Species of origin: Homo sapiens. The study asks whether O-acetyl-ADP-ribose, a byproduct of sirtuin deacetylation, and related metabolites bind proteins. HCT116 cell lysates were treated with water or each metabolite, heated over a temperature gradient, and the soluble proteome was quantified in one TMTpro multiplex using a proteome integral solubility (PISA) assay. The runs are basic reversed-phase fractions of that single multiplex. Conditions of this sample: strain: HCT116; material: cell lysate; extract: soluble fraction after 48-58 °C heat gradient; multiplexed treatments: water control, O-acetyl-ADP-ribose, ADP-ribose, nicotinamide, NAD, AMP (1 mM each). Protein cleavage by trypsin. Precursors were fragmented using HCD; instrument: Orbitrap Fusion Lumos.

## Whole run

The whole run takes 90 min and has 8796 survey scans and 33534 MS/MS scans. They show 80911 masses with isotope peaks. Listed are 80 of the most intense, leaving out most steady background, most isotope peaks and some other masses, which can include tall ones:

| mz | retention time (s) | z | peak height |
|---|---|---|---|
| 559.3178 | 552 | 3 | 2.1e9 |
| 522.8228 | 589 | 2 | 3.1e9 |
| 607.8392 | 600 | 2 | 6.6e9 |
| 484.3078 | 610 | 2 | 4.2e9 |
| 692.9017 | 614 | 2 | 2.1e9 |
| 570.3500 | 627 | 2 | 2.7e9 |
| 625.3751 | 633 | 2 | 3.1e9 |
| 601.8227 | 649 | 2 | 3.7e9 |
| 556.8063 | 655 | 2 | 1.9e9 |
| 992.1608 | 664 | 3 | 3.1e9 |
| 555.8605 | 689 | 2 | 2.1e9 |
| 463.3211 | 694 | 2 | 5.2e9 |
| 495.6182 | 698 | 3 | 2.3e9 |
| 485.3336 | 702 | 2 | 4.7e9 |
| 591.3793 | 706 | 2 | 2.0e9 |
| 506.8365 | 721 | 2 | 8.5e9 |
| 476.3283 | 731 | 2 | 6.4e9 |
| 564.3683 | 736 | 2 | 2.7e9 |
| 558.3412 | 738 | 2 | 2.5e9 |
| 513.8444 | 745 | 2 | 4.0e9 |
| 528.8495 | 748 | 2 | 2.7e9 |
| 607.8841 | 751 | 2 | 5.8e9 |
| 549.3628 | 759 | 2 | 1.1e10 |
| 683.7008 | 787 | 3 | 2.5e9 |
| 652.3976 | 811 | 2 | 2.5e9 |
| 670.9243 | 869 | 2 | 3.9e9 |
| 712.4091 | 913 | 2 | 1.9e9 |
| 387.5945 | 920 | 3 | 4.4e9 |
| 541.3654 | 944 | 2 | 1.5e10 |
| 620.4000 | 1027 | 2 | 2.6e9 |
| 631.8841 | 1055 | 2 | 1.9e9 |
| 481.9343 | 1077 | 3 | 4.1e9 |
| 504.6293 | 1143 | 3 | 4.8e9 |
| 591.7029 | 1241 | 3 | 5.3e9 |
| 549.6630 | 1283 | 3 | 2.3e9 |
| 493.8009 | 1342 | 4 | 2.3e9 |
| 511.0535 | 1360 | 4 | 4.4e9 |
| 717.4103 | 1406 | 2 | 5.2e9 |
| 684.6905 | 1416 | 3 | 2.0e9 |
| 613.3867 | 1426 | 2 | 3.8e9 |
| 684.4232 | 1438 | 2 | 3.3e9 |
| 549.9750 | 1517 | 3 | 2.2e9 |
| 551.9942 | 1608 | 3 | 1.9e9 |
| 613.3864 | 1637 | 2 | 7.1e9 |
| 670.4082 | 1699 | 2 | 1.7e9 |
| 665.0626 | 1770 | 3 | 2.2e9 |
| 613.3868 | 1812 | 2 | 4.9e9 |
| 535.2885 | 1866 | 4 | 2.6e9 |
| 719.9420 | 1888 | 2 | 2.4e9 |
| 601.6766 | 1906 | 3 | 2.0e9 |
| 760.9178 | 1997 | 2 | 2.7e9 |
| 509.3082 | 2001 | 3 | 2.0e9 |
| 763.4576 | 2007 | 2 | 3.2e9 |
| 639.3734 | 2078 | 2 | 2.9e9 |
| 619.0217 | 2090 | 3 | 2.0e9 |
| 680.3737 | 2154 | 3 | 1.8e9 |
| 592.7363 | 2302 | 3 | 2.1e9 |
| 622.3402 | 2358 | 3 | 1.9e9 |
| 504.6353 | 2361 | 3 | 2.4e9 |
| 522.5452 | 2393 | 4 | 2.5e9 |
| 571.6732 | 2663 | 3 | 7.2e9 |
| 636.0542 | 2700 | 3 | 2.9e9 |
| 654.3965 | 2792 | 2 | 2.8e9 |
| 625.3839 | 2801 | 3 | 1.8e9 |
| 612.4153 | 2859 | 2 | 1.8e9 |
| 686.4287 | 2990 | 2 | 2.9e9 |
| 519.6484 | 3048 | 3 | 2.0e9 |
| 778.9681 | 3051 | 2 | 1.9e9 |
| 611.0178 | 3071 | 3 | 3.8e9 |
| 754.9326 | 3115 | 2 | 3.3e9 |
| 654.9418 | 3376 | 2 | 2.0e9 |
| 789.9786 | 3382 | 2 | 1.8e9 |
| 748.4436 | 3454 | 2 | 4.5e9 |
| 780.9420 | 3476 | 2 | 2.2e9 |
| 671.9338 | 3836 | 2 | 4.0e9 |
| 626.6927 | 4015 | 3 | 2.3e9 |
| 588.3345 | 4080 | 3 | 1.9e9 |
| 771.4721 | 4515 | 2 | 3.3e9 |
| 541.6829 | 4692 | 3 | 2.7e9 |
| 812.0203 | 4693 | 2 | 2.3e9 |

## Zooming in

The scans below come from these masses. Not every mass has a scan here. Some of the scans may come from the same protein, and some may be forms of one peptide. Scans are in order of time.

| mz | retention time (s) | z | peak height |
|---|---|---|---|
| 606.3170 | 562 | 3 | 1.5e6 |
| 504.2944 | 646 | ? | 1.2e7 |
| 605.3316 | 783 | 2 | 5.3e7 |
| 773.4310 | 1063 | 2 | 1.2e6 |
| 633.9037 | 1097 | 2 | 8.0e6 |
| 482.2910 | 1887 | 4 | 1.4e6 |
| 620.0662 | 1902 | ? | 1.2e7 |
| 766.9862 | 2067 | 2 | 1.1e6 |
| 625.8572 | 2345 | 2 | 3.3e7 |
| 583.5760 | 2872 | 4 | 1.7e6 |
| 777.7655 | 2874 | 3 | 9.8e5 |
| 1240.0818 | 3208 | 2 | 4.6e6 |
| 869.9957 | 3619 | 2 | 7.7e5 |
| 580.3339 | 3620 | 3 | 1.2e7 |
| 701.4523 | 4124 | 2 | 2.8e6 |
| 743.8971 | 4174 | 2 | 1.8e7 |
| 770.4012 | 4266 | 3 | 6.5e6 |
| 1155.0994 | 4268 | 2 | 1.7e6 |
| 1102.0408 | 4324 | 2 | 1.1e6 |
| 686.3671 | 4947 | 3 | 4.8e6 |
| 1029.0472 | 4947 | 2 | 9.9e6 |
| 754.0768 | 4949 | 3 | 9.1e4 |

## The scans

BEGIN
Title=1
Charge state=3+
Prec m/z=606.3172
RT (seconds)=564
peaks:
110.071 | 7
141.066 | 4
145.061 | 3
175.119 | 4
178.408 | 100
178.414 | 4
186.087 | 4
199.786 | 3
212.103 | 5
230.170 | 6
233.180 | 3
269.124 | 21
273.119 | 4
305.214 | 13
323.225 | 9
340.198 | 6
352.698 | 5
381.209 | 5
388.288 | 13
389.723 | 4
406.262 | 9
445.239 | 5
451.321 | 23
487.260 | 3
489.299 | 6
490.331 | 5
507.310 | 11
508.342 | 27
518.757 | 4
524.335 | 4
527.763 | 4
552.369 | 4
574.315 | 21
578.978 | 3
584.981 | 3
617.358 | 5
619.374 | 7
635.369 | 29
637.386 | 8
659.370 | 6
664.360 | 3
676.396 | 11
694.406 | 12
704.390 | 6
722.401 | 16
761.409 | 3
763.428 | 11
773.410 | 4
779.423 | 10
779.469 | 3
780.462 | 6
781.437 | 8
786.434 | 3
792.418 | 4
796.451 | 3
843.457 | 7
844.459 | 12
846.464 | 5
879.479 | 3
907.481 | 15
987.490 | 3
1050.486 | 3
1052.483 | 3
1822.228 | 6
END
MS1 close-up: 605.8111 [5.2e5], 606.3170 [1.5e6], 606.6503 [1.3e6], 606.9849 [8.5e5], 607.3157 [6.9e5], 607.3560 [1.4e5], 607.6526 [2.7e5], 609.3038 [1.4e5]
Peak identities: none made
Suggested sequence: not identified

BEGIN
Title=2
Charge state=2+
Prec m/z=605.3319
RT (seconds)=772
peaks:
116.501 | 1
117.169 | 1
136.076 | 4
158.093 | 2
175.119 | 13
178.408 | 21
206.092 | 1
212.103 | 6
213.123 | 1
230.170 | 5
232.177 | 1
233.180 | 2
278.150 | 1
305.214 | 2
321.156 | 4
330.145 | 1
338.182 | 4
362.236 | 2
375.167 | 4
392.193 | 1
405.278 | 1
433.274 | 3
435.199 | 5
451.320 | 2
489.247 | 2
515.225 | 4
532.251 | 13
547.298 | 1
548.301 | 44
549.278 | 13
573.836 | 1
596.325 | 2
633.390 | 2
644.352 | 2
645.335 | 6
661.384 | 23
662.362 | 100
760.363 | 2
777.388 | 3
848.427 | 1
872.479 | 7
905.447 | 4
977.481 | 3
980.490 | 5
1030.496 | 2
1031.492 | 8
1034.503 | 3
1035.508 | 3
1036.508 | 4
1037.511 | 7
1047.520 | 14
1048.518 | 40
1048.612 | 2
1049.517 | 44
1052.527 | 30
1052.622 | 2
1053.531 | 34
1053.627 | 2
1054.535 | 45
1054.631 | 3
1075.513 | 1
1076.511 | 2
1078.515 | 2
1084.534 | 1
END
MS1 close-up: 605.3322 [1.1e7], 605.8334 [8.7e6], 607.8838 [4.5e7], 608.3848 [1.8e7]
Peak identities:
175.119 → y1 +R
338.182 → y2 +Y
549.278 → y4 +PN
662.362 → y5 +L
777.388 → y6 +D
848.427 → y7 +A
362.236 → b1 +[+304.2071]-G
433.274 → b2 +A
548.301 → b3 +D
661.384 → b4 +L
872.479 → b6 +PN
158.093 → y1-NH3
321.156 → y2-NH3
435.199 → y3-NH3
532.251 → y4-NH3
645.335 → y5-NH3
760.363 → y6-NH3
405.278 → a2
633.390 → a4
596.325 → precursor-H2O 2+
212.103 → internal-PN
375.167 → internal-PNY
136.076 → Imm-Y
305.214 → whole tag
Suggested sequence: [+304.2071]-GADLPNYR
Confidence: 99%
From: Nuclear migration protein nudC (NUDC, Q9Y266)

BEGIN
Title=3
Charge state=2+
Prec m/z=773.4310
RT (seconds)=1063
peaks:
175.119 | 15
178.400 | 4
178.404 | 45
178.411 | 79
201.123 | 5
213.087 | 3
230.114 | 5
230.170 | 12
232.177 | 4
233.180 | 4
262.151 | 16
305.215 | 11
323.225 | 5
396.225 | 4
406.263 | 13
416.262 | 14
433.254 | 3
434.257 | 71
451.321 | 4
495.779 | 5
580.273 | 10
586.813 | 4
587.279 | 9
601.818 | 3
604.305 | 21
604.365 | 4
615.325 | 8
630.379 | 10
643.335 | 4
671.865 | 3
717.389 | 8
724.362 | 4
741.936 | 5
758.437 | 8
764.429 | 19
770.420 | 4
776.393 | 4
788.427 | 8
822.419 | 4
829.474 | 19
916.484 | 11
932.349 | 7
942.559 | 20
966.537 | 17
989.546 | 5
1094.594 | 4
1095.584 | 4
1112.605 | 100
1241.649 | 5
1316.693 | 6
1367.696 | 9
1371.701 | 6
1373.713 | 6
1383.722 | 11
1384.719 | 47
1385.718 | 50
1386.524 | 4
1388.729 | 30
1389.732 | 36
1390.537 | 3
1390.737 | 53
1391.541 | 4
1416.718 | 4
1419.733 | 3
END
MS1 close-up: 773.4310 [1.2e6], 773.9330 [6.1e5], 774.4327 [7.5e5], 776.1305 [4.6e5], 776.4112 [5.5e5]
Peak identities:
175.119 → y1 +R
262.151 → y2 +S
604.305 → y6
717.389 → y7 +L
788.427 → y8 +A
916.484 → y9 +Q
1112.605 → y11 +PV
434.257 → b1 +[+304.2071]-E
630.379 → b3 +PV
758.437 → b4 +Q
829.474 → b5 +A
942.559 → b6 +L
587.279 → y6-NH3
770.420 → y8-H2O
1094.594 → y11-H2O
1095.584 → y11-NH3
406.263 → a1
764.429 → precursor-H2O 2+
396.225 → internal-PVQA
305.215 → whole tag
Suggested sequence: [+304.2071]-EPVQALPSSASR
Confidence: 99%
From: RNA polymerase II elongation factor ELL3 (ELL3, Q9HB65)

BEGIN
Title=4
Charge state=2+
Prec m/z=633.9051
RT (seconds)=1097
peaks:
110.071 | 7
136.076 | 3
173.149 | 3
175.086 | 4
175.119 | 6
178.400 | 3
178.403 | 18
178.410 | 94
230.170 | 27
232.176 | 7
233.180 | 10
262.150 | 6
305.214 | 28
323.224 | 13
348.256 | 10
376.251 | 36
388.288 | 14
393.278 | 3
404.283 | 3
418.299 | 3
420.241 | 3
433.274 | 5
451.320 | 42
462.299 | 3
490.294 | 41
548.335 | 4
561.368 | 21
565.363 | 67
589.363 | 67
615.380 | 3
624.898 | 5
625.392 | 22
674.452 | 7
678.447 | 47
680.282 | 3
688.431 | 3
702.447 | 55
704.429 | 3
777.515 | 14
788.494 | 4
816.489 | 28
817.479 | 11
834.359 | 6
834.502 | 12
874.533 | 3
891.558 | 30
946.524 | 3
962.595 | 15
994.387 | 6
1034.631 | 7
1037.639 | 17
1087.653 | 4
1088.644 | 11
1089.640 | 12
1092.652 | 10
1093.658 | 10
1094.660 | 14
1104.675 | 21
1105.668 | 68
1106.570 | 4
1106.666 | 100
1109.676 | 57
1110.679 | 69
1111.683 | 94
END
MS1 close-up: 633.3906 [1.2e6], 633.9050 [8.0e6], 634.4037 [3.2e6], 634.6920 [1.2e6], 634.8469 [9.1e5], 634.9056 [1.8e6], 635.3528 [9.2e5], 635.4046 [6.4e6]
Peak identities:
451.320 → y1 +K[+304.2071]
565.363 → y2 +N
678.447 → y3 +L
777.515 → y4 +V
891.558 → y6 +GG
376.251 → b1 +[+304.2071]-A
433.274 → b2 +G
490.294 → b3 +G
589.363 → b4 +V
702.447 → b5 +L
816.489 → b6 +N
548.335 → y2-NH3
874.533 → y6-NH3
348.256 → a1
462.299 → a3
561.368 → a4
674.452 → a5
788.494 → a6
624.898 → precursor-H2O 2+
625.392 → precursor-NH3 2+
305.214 → whole tag
Suggested sequence: [+304.2071]-AGGVLNK[+304.2071]
Confidence: 99%
From: Neuronal tyrosine-phosphorylated phosphoinositide-3-kinase adapter 1 (NYAP1, Q6ZVC0)

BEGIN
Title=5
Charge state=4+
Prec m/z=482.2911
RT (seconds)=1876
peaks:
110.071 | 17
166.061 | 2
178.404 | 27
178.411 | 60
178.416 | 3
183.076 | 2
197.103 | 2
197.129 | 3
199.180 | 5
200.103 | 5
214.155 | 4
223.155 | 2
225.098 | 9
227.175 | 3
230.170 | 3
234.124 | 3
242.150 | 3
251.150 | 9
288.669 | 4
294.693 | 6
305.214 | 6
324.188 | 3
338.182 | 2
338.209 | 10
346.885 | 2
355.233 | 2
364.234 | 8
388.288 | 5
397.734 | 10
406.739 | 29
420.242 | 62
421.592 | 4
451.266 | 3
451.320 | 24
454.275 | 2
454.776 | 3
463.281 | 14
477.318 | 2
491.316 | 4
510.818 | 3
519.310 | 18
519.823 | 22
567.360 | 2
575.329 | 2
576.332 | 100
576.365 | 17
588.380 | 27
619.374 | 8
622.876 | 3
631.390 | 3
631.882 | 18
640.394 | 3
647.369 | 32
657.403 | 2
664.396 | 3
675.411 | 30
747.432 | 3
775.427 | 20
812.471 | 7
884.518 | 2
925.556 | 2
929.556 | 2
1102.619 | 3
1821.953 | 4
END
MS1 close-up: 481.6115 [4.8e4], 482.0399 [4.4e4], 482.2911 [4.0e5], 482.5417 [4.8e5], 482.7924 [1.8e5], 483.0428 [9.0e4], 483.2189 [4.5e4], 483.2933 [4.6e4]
Peak identities:
451.320 → y1 +K[+304.2071]
588.380 → y2 +H
294.693 → y2 2+
675.411 → y3 +S
338.209 → y3 2+
812.471 → y4 +H
406.739 → y4 2+
925.556 → y5 +L
463.281 → y5 2+
519.823 → y6 2+ +L
346.885 → y6 3+
576.365 → y7 2+ +I
640.394 → y8 2+ +Q
420.242 → b1 +[+304.2071]-D
519.310 → b2 +V
576.332 → b3 +G
647.369 → b4 +A
775.427 → b5 +Q
657.403 → y3-H2O
397.734 → y4-H2O 2+
454.275 → y5-H2O 2+
510.818 → y6-H2O 2+
567.360 → y7-H2O 2+
631.390 → y8-H2O 2+
631.882 → y8-NH3 2+
491.316 → a2
619.374 → a4
747.432 → a5
197.103 → internal-HS-CO
199.180 → internal-IL-CO
200.103 → internal-AQ
214.155 → internal-QI-CO
223.155 → internal-LH-CO
225.098 → internal-HS
227.175 → internal-IL
242.150 → internal-QI
251.150 → internal-LH
338.182 → internal-LHS
355.233 → internal-QIL
364.234 → internal-LLH
451.266 → internal-LLHS
477.318 → internal-ILLH
110.071 → Imm-H
305.214 → whole tag
Suggested sequence: [+304.2071]-DVGAQILLHSHK[+304.2071]
Confidence: 99%
From: Cytosolic non-specific dipeptidase (CNDP2, Q96KP4)

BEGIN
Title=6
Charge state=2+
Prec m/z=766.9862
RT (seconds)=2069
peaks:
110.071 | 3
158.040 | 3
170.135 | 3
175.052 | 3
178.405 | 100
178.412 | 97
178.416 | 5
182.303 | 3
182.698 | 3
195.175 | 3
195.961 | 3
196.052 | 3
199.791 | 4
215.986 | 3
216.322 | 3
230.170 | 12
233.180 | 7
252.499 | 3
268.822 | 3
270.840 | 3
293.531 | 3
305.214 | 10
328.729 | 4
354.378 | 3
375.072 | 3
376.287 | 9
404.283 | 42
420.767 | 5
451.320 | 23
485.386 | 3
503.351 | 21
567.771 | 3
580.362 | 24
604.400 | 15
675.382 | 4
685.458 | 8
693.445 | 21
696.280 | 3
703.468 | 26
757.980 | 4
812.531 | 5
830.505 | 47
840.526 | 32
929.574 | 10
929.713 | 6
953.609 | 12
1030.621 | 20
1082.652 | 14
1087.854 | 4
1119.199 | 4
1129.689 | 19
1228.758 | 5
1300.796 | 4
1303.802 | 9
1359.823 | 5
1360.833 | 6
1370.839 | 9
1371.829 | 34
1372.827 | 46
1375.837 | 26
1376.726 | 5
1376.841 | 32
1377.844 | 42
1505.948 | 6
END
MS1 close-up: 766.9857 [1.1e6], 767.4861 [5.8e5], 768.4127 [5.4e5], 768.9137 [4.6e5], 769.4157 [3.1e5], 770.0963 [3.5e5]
Peak identities:
451.320 → y1 +K[+304.2071]
580.362 → y2 +E
693.445 → y3 +L
830.505 → y4 +H
929.574 → y5 +V
1030.621 → y6 +T
1129.689 → y7 +V
404.283 → b1 +[+304.2071]-V
503.351 → b2 +V
604.400 → b3 +T
703.468 → b4 +V
840.526 → b5 +H
420.767 → b5 2+
953.609 → b6 +L
1082.652 → b7 +E
685.458 → b4-H2O
376.287 → a1
812.531 → a5
757.980 → precursor-H2O 2+
110.071 → Imm-H
305.214 → whole tag
Suggested sequence: [+304.2071]-VVTVHLEK[+304.2071]
Confidence: 99%
From: Nuclear migration protein nudC (NUDC, Q9Y266)

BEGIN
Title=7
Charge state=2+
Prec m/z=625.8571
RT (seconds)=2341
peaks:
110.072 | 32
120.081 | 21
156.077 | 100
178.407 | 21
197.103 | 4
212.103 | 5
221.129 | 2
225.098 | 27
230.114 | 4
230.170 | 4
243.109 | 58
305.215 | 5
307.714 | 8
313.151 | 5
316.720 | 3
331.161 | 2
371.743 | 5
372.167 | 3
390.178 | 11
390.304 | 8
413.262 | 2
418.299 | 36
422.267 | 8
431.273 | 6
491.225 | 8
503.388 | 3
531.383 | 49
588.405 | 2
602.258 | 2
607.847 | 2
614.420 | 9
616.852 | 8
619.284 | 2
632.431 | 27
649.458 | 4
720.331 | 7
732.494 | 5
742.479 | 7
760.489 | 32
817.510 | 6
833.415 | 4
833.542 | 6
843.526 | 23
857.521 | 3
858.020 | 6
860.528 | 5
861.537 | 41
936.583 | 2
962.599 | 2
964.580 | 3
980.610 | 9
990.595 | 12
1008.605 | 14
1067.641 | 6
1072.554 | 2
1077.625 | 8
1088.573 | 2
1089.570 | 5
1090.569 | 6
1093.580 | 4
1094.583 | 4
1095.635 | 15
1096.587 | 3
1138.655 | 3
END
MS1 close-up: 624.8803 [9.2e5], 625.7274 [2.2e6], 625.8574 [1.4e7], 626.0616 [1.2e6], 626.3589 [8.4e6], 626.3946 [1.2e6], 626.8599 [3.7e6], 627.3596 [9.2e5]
Peak identities:
156.077 → y1 +H
243.109 → y2 +S
390.178 → y3 +F
491.225 → y4 +T
619.284 → y5 +Q
720.331 → y6 +T
833.415 → y7 +I
418.299 → b1 +[+304.2071]-L
531.383 → b2 +I
632.431 → b3 +T
760.489 → b4 +Q
861.537 → b5 +T
1008.605 → b6 +F
1095.635 → b7 +S
225.098 → y2-H2O
372.167 → y3-H2O
602.258 → y5-NH3
614.420 → b3-H2O
742.479 → b4-H2O
843.526 → b5-H2O
990.595 → b6-H2O
1077.625 → b7-H2O
390.304 → a1
503.388 → a2
732.494 → a4
833.542 → a5
980.610 → a6
1067.641 → a7
616.852 → precursor-H2O 2+
212.103 → internal-TQ-H2O
230.114 → internal-TQ
313.151 → internal-TQT-H2O
331.161 → internal-TQT
110.072 → Imm-H
120.081 → Imm-F
305.215 → whole tag
Suggested sequence: [+304.2071]-LITQTFSH
Confidence: 99%
From: Nuclear migration protein nudC (NUDC, Q9Y266)

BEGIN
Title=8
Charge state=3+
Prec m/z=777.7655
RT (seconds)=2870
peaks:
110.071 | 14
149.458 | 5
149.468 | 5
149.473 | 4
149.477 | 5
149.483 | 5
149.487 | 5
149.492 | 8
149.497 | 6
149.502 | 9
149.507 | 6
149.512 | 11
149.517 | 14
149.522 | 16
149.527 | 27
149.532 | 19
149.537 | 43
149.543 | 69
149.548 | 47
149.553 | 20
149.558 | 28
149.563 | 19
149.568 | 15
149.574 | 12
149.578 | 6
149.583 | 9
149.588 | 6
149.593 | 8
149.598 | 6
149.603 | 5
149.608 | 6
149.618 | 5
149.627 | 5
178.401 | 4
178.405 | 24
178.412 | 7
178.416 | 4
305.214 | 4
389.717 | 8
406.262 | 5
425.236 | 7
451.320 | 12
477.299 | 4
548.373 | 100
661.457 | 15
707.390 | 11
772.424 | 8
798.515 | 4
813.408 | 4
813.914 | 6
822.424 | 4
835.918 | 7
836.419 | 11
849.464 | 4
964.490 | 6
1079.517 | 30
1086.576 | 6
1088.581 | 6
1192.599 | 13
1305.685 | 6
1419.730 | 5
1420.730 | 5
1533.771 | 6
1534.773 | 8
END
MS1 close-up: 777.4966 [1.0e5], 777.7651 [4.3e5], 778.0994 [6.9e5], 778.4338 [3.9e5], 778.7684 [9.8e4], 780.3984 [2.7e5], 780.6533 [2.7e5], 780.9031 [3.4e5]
Peak identities:
451.320 → y1 +K[+304.2071]
548.373 → y2 +P
661.457 → y3 +L
798.515 → y4 +H
406.262 → b1 +[+304.2071]-T
477.299 → b2 +A
707.390 → b4 +TE
849.464 → b6 +AA
964.490 → b7 +D
1079.517 → b8 +D
1192.599 → b9 +I
1305.685 → b10 +I
1419.730 → b11 +N
1533.771 → b12 +N
835.918 → b13 2+ +H
110.071 → Imm-H
305.214 → whole tag
836.419 → b13 2+ 13C
1420.730 → b11 13C
1534.773 → b12 13C
Suggested sequence: [+304.2071]-TATEAADDIINNHLPK[+304.2071]
Confidence: 99%
From: Probable imidazolonepropionase (AMDHD1, Q96NU7)

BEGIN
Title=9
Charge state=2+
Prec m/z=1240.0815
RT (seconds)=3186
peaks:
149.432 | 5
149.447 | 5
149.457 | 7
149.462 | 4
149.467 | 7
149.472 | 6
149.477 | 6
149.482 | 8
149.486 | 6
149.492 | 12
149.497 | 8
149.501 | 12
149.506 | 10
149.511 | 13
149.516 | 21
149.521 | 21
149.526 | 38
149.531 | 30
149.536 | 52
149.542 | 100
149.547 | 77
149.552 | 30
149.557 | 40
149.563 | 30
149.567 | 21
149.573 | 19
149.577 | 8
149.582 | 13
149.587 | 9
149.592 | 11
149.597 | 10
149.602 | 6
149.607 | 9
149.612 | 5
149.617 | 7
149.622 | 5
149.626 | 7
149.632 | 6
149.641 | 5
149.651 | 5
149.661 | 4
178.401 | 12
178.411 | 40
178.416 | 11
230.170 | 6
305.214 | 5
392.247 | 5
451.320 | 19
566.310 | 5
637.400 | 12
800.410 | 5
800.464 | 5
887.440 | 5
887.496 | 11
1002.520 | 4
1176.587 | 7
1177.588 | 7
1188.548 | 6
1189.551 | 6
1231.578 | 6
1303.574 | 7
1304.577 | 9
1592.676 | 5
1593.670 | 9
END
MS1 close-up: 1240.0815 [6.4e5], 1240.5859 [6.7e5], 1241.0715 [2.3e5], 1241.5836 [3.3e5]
Peak identities:
451.320 → y1 +K[+304.2071]
637.400 → y2 +W
800.464 → y3 +Y
887.496 → y4 +S
1002.520 → y5 +D
1176.587 → y7 +SS
392.247 → b1 +[+304.2071]-S
566.310 → b3 +SS
800.410 → b5 +FS
887.440 → b6 +S
1188.548 → b8 +WD
1303.574 → b9 +D
1592.676 → b12 +SSD
1231.578 → precursor-NH3 2+
305.214 → whole tag
1177.588 → y7 13C
1189.551 → b8 13C
1304.577 → b9 13C
1593.670 → b12 13C
Suggested sequence: [+304.2071]-SSSFSSWDDSSDSYWK[+304.2071]
Confidence: 90%
From: ADP-ribosylation factor GTPase-activating protein 3 (ARFGAP3, Q9NP61)

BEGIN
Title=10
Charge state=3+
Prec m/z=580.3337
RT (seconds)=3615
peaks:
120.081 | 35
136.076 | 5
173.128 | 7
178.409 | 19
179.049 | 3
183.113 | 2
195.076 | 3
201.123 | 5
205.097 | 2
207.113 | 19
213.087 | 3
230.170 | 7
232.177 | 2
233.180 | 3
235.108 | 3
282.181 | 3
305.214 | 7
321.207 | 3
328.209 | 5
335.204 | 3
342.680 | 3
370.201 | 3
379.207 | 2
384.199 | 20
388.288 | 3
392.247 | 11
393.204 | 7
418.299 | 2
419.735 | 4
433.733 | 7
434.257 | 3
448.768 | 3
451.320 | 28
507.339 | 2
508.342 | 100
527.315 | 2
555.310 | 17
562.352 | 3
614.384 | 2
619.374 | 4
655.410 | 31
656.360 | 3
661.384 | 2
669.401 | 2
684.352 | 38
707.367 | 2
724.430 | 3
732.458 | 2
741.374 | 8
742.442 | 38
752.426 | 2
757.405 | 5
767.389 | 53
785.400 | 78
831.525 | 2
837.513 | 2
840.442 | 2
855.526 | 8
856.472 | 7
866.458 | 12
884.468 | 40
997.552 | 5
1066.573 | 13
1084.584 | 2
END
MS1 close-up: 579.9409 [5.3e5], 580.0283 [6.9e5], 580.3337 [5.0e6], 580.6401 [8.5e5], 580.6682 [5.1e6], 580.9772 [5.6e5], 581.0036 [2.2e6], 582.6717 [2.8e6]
Peak identities:
451.320 → y1 +K[+304.2071]
508.342 → y2 +G
655.410 → y3 +F
328.209 → y3 2+
742.442 → y4 +S
855.526 → y5 +L
392.247 → b1 +[+304.2071]-S
555.310 → b2 +Y
684.352 → b3 +E
785.400 → b4 +T
884.468 → b5 +V
997.552 → b6 +L
1084.584 → b7 +S
724.430 → y4-H2O
837.513 → y5-H2O
767.389 → b4-H2O
866.458 → b5-H2O
1066.573 → b7-H2O
527.315 → a2
656.360 → a3
757.405 → a4
856.472 → a5
173.128 → internal-TV-CO
183.113 → internal-TV-H2O
201.123 → internal-TV
205.097 → internal-FG
207.113 → internal-SF-CO
235.108 → internal-SF
120.081 → Imm-F
136.076 → Imm-Y
305.214 → whole tag
Suggested sequence: [+304.2071]-SYETVLSFGK[+304.2071]
Confidence: 99%
From: Receptor expression-enhancing protein 4 (REEP4, Q9H6H4)

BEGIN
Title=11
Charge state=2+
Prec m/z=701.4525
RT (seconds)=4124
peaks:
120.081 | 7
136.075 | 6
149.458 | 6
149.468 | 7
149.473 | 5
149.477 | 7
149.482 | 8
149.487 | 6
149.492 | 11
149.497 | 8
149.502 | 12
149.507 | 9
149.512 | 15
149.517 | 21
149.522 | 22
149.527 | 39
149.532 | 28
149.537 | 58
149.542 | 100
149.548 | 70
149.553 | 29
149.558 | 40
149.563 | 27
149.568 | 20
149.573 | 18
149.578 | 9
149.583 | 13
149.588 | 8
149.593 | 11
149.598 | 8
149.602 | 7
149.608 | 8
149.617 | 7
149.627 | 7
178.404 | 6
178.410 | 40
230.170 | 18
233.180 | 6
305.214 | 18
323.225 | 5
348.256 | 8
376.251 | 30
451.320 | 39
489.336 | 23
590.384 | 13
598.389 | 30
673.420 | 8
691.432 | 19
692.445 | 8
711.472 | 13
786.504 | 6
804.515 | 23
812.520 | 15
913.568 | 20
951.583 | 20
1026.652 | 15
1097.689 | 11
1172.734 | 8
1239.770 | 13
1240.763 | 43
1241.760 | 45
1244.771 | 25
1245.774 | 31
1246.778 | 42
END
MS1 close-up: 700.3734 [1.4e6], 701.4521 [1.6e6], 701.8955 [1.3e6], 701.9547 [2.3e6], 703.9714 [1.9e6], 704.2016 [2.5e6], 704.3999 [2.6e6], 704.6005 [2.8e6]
Peak identities:
451.320 → y1 +K[+304.2071]
598.389 → y2 +F
711.472 → y3 +L
812.520 → y4 +T
913.568 → y5 +T
1026.652 → y6 +L
376.251 → b1 +[+304.2071]-A
489.336 → b2 +L
590.384 → b3 +T
691.432 → b4 +T
804.515 → b5 +L
951.583 → b6 +F
673.420 → b4-H2O
786.504 → b5-H2O
348.256 → a1
692.445 → precursor-H2O 2+
120.081 → Imm-F
305.214 → whole tag
Suggested sequence: [+304.2071]-ALTTLFK[+304.2071]
Confidence: 99%
From: Cytosolic non-specific dipeptidase (CNDP2, Q96KP4)

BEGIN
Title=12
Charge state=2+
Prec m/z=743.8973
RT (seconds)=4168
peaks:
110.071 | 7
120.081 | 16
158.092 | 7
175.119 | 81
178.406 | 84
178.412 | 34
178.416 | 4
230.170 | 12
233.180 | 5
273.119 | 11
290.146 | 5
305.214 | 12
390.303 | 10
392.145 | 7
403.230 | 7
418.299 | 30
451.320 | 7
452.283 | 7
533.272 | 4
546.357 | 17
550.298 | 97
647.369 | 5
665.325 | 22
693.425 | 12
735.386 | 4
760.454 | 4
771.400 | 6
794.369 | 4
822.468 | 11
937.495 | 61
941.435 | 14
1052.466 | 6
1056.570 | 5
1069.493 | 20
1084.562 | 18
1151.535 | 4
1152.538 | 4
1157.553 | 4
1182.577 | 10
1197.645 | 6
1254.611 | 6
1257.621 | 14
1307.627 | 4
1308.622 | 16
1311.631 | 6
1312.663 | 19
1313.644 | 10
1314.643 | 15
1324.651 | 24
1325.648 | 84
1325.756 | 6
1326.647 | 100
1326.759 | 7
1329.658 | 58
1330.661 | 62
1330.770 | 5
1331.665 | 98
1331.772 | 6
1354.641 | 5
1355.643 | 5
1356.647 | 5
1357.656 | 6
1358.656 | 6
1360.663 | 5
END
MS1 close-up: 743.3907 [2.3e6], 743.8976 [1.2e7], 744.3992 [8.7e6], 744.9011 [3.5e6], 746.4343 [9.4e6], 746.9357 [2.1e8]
Peak identities:
175.119 → y1 +R
290.146 → y2 +D
403.230 → y3 +I
550.298 → y4 +F
665.325 → y5 +D
794.369 → y6 +E
941.435 → y7 +F
1069.493 → y8 +Q
418.299 → b1 +[+304.2071]-L
546.357 → b2 +Q
693.425 → b3 +F
822.468 → b4 +E
937.495 → b5 +D
1084.562 → b6 +F
1197.645 → b7 +I
1312.663 → b8 +D
158.092 → y1-NH3
273.119 → y2-NH3
533.272 → y4-NH3
1052.466 → y8-NH3
390.303 → a1
1056.570 → a6
735.386 → precursor-NH3 2+
392.145 → internal-FED
120.081 → Imm-F
305.214 → whole tag
Suggested sequence: [+304.2071]-LQFEDFIDR
Confidence: 99%
From: TIMELESS-interacting protein (TIPIN, Q9BVW5)

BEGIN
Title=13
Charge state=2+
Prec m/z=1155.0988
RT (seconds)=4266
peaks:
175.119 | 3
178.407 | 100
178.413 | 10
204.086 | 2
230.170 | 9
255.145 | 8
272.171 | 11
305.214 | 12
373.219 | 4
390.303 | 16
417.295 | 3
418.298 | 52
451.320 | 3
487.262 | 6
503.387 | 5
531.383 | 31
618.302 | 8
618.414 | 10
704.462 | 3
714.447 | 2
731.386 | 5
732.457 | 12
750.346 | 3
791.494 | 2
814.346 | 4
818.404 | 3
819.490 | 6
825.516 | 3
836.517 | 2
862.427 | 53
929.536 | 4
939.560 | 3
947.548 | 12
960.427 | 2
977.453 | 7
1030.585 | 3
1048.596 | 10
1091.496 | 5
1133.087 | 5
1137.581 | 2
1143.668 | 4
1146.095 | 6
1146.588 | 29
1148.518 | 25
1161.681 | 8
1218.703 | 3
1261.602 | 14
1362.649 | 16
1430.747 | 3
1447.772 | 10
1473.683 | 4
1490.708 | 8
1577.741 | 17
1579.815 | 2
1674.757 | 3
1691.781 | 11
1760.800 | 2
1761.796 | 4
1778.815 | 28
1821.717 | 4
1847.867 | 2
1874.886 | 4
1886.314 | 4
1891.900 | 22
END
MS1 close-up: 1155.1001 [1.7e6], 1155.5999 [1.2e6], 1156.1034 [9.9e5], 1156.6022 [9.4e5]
Peak identities:
175.119 → y1 +R
272.171 → y2 +P
373.219 → y3 +T
487.262 → y4 +N
618.302 → y5 +M
731.386 → y6 +L
862.427 → y7 +M
977.453 → y8 +D
1091.496 → y9 +N
1148.518 → y10 +G
1261.602 → y11 +L
1362.649 → y12 +T
1490.708 → y13 +Q
1577.741 → y14 +S
1691.781 → y15 +N
1778.815 → y16 +S
1891.900 → y17 +L
418.298 → b1 +[+304.2071]-L
531.383 → b2 +L
618.414 → b3 +S
732.457 → b4 +N
819.490 → b5 +S
947.548 → b6 +Q
1048.596 → b7 +T
1161.681 → b8 +L
1218.703 → b9 +G
1447.772 → b11 +ND
255.145 → y2-NH3
960.427 → y8-NH3
1473.683 → y13-NH3
1674.757 → y15-NH3
1760.800 → y16-H2O
1761.796 → y16-NH3
1874.886 → y17-NH3
714.447 → b4-H2O
929.536 → b6-H2O
1030.585 → b7-H2O
1143.668 → b8-H2O
1430.747 → b11-NH3
390.303 → a1
503.387 → a2
704.462 → a4
791.494 → a5
1146.095 → precursor-H2O 2+
1146.588 → precursor-NH3 2+
305.214 → whole tag
Suggested sequence: [+304.2071]-LLSNSQTLGNDMLMNTPR
Confidence: 99%
From: TIMELESS-interacting protein (TIPIN, Q9BVW5)

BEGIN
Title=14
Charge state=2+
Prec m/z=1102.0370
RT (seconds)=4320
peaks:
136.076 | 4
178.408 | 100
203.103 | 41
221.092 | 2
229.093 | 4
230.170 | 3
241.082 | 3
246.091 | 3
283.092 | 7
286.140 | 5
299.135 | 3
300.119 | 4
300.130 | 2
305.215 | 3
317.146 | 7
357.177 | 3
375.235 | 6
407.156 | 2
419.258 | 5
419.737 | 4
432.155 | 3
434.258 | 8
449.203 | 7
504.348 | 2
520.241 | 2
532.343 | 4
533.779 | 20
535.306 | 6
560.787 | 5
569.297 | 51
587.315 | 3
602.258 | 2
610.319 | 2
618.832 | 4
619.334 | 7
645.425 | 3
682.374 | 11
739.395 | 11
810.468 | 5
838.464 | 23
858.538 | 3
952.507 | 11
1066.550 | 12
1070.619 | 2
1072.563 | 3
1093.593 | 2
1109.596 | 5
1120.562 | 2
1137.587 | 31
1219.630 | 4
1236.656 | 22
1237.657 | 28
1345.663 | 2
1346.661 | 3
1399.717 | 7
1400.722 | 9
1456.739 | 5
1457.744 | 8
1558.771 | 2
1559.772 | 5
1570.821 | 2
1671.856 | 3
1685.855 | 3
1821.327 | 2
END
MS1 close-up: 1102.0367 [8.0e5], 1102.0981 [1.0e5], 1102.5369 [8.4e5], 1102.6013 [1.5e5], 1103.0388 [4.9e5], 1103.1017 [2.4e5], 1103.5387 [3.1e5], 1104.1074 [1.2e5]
Peak identities:
203.103 → y2 +PS
317.146 → y3 +N
434.258 → b1 +[+304.2071]-E
535.306 → b2 +T
682.374 → b3 +F
739.395 → b4 +G
838.464 → b5 +V
952.507 → b6 +N
1066.550 → b7 +N
1137.587 → b8 +A
1236.656 → b9 +V
1399.717 → b10 +Y
1456.739 → b11 +G
299.135 → y3-H2O
300.119 → y3-NH3
1120.562 → b8-NH3
1219.630 → b9-NH3
810.468 → a5
1109.596 → a8
286.140 → internal-GID
300.130 → internal-NNA
357.177 → internal-GIDA
432.155 → internal-DAMN
449.203 → internal-YGID
136.076 → Imm-Y
305.215 → whole tag
1237.657 → b9 13C
1400.722 → b10 13C
1457.744 → b11 13C
Suggested sequence: [+304.2071]-ETFGVNNAVYGIDAMNPS
Confidence: 99%
From: Eukaryotic translation initiation factor 3 subunit J (EIF3J, O75822)

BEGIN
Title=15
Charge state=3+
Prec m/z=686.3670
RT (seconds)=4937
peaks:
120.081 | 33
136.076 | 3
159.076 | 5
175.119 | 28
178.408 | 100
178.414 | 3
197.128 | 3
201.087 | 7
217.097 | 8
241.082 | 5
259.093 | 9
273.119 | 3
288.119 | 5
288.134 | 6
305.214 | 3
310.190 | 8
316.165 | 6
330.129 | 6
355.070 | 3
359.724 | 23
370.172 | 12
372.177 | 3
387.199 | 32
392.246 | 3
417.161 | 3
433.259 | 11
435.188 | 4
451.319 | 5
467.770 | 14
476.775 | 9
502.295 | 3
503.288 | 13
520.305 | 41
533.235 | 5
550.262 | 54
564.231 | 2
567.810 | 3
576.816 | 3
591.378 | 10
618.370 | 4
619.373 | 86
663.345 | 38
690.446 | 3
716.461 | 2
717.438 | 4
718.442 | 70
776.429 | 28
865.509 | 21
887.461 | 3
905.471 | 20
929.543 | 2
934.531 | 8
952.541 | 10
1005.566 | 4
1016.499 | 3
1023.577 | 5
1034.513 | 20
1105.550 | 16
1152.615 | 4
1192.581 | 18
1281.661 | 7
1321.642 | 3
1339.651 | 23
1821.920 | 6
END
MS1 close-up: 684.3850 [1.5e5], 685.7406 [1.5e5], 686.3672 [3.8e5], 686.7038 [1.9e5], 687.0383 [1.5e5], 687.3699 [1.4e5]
Peak identities:
175.119 → y1 +R
387.199 → y3 +PD
550.262 → y4 +Y
663.345 → y5 +I
776.429 → y6 +L
905.471 → y7 +E
1034.513 → y8 +E
1105.550 → y9 +A
1192.581 → y10 +S
1339.651 → y11 +F
392.246 → b1 +[+304.2071]-S
520.305 → b2 +Q
619.373 → b3 +V
718.442 → b4 +V
865.509 → b5 +F
952.541 → b6 +S
1023.577 → b7 +A
1152.615 → b8 +E
1281.661 → b9 +E
273.119 → y2-NH3
370.172 → y3-NH3
533.235 → y4-NH3
887.461 → y7-H2O
1016.499 → y8-H2O
1321.642 → y11-H2O
502.295 → b2-H2O
934.531 → b6-H2O
1005.566 → b7-H2O
591.378 → a3
690.446 → a4
159.076 → internal-SA
201.087 → internal-AE
241.082 → internal-EE-H2O
259.093 → internal-EE
288.119 → internal-SAE
330.129 → internal-AEE
372.177 → internal-EEL
417.161 → internal-SAEE
435.188 → internal-FSAE
120.081 → Imm-F
136.076 → Imm-Y
305.214 → whole tag
Suggested sequence: [+304.2071]-SQVVFSAEELIYPDR
Confidence: 99%
From: Procollagen-lysine,2-oxoglutarate 5-dioxygenase 1 (PLOD1, Q02809)

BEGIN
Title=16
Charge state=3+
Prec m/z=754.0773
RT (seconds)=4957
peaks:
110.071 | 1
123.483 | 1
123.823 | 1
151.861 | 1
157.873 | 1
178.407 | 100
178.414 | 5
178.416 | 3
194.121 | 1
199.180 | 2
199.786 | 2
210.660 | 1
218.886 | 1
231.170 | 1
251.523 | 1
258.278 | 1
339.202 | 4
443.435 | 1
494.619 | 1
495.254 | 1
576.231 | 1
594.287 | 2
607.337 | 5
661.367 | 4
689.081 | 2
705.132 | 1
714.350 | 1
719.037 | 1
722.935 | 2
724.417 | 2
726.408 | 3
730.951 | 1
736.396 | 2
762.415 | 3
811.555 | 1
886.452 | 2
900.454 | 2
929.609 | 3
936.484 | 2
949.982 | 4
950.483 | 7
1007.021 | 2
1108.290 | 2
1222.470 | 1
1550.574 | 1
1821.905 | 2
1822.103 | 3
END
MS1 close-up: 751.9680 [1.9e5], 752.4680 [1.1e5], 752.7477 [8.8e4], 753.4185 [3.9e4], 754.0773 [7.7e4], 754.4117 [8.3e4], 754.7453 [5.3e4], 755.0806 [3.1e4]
Peak identities: none made
Suggested sequence: not identified

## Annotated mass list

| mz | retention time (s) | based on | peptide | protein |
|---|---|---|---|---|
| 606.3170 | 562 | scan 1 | no label | - |
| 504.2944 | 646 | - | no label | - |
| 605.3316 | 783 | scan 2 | [+304.2071]-GADLPNYR | NUDC |
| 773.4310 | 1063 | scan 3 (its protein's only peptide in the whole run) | [+304.2071]-EPVQALPSSASR | ELL3 (rests on one peptide) |
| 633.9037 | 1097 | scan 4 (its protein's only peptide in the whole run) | [+304.2071]-AGGVLNK[+304.2071] | NYAP1 (rests on one peptide) |
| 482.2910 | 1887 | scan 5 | [+304.2071]-DVGAQILLHSHK[+304.2071] | CNDP2 |
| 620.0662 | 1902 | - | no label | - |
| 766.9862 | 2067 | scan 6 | [+304.2071]-VVTVHLEK[+304.2071] | NUDC |
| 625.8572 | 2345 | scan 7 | [+304.2071]-LITQTFSH | NUDC |
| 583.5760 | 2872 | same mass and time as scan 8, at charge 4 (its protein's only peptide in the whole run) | [+304.2071]-TATEAADDIINNHLPK[+304.2071] | AMDHD1 (rests on one peptide) |
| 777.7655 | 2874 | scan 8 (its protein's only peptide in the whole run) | [+304.2071]-TATEAADDIINNHLPK[+304.2071] | AMDHD1 (rests on one peptide) |
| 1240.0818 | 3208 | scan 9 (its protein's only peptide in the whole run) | [+304.2071]-SSSFSSWDDSSDSYWK[+304.2071] | ARFGAP3 (rests on one peptide) |
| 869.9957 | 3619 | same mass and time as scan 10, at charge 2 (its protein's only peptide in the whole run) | [+304.2071]-SYETVLSFGK[+304.2071] | REEP4 (rests on one peptide) |
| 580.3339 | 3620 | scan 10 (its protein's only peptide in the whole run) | [+304.2071]-SYETVLSFGK[+304.2071] | REEP4 (rests on one peptide) |
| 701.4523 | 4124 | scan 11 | [+304.2071]-ALTTLFK[+304.2071] | CNDP2 |
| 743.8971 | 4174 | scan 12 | [+304.2071]-LQFEDFIDR | TIPIN |
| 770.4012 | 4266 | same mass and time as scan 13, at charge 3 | [+304.2071]-LLSNSQTLGNDMLMNTPR | TIPIN |
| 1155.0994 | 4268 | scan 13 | [+304.2071]-LLSNSQTLGNDMLMNTPR | TIPIN |
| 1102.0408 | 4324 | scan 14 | [+304.2071]-ETFGVNNAVYGIDAMNPS | EIF3J |
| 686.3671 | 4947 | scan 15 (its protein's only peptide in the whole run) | [+304.2071]-SQVVFSAEELIYPDR | PLOD1 (rests on one peptide) |
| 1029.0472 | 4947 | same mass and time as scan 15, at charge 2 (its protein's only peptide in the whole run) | [+304.2071]-SQVVFSAEELIYPDR | PLOD1 (rests on one peptide) |
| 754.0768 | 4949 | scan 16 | no label | - |

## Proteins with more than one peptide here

- Scans 2, 6 and 7: 3 peptides of Nuclear migration protein nudC (NUDC, Q9Y266). These scans cover residues 54-61, 166-173 and 240-247 of its 331 residues.
- Scans 5 and 11: 2 peptides of Cytosolic non-specific dipeptidase (CNDP2, Q96KP4). These scans cover residues 3-9 and 290-301 of its 475 residues.
- Scans 12 and 13: 2 peptides of TIMELESS-interacting protein (TIPIN, Q9BVW5). These scans cover residues 118-126 and 218-235 of its 301 residues.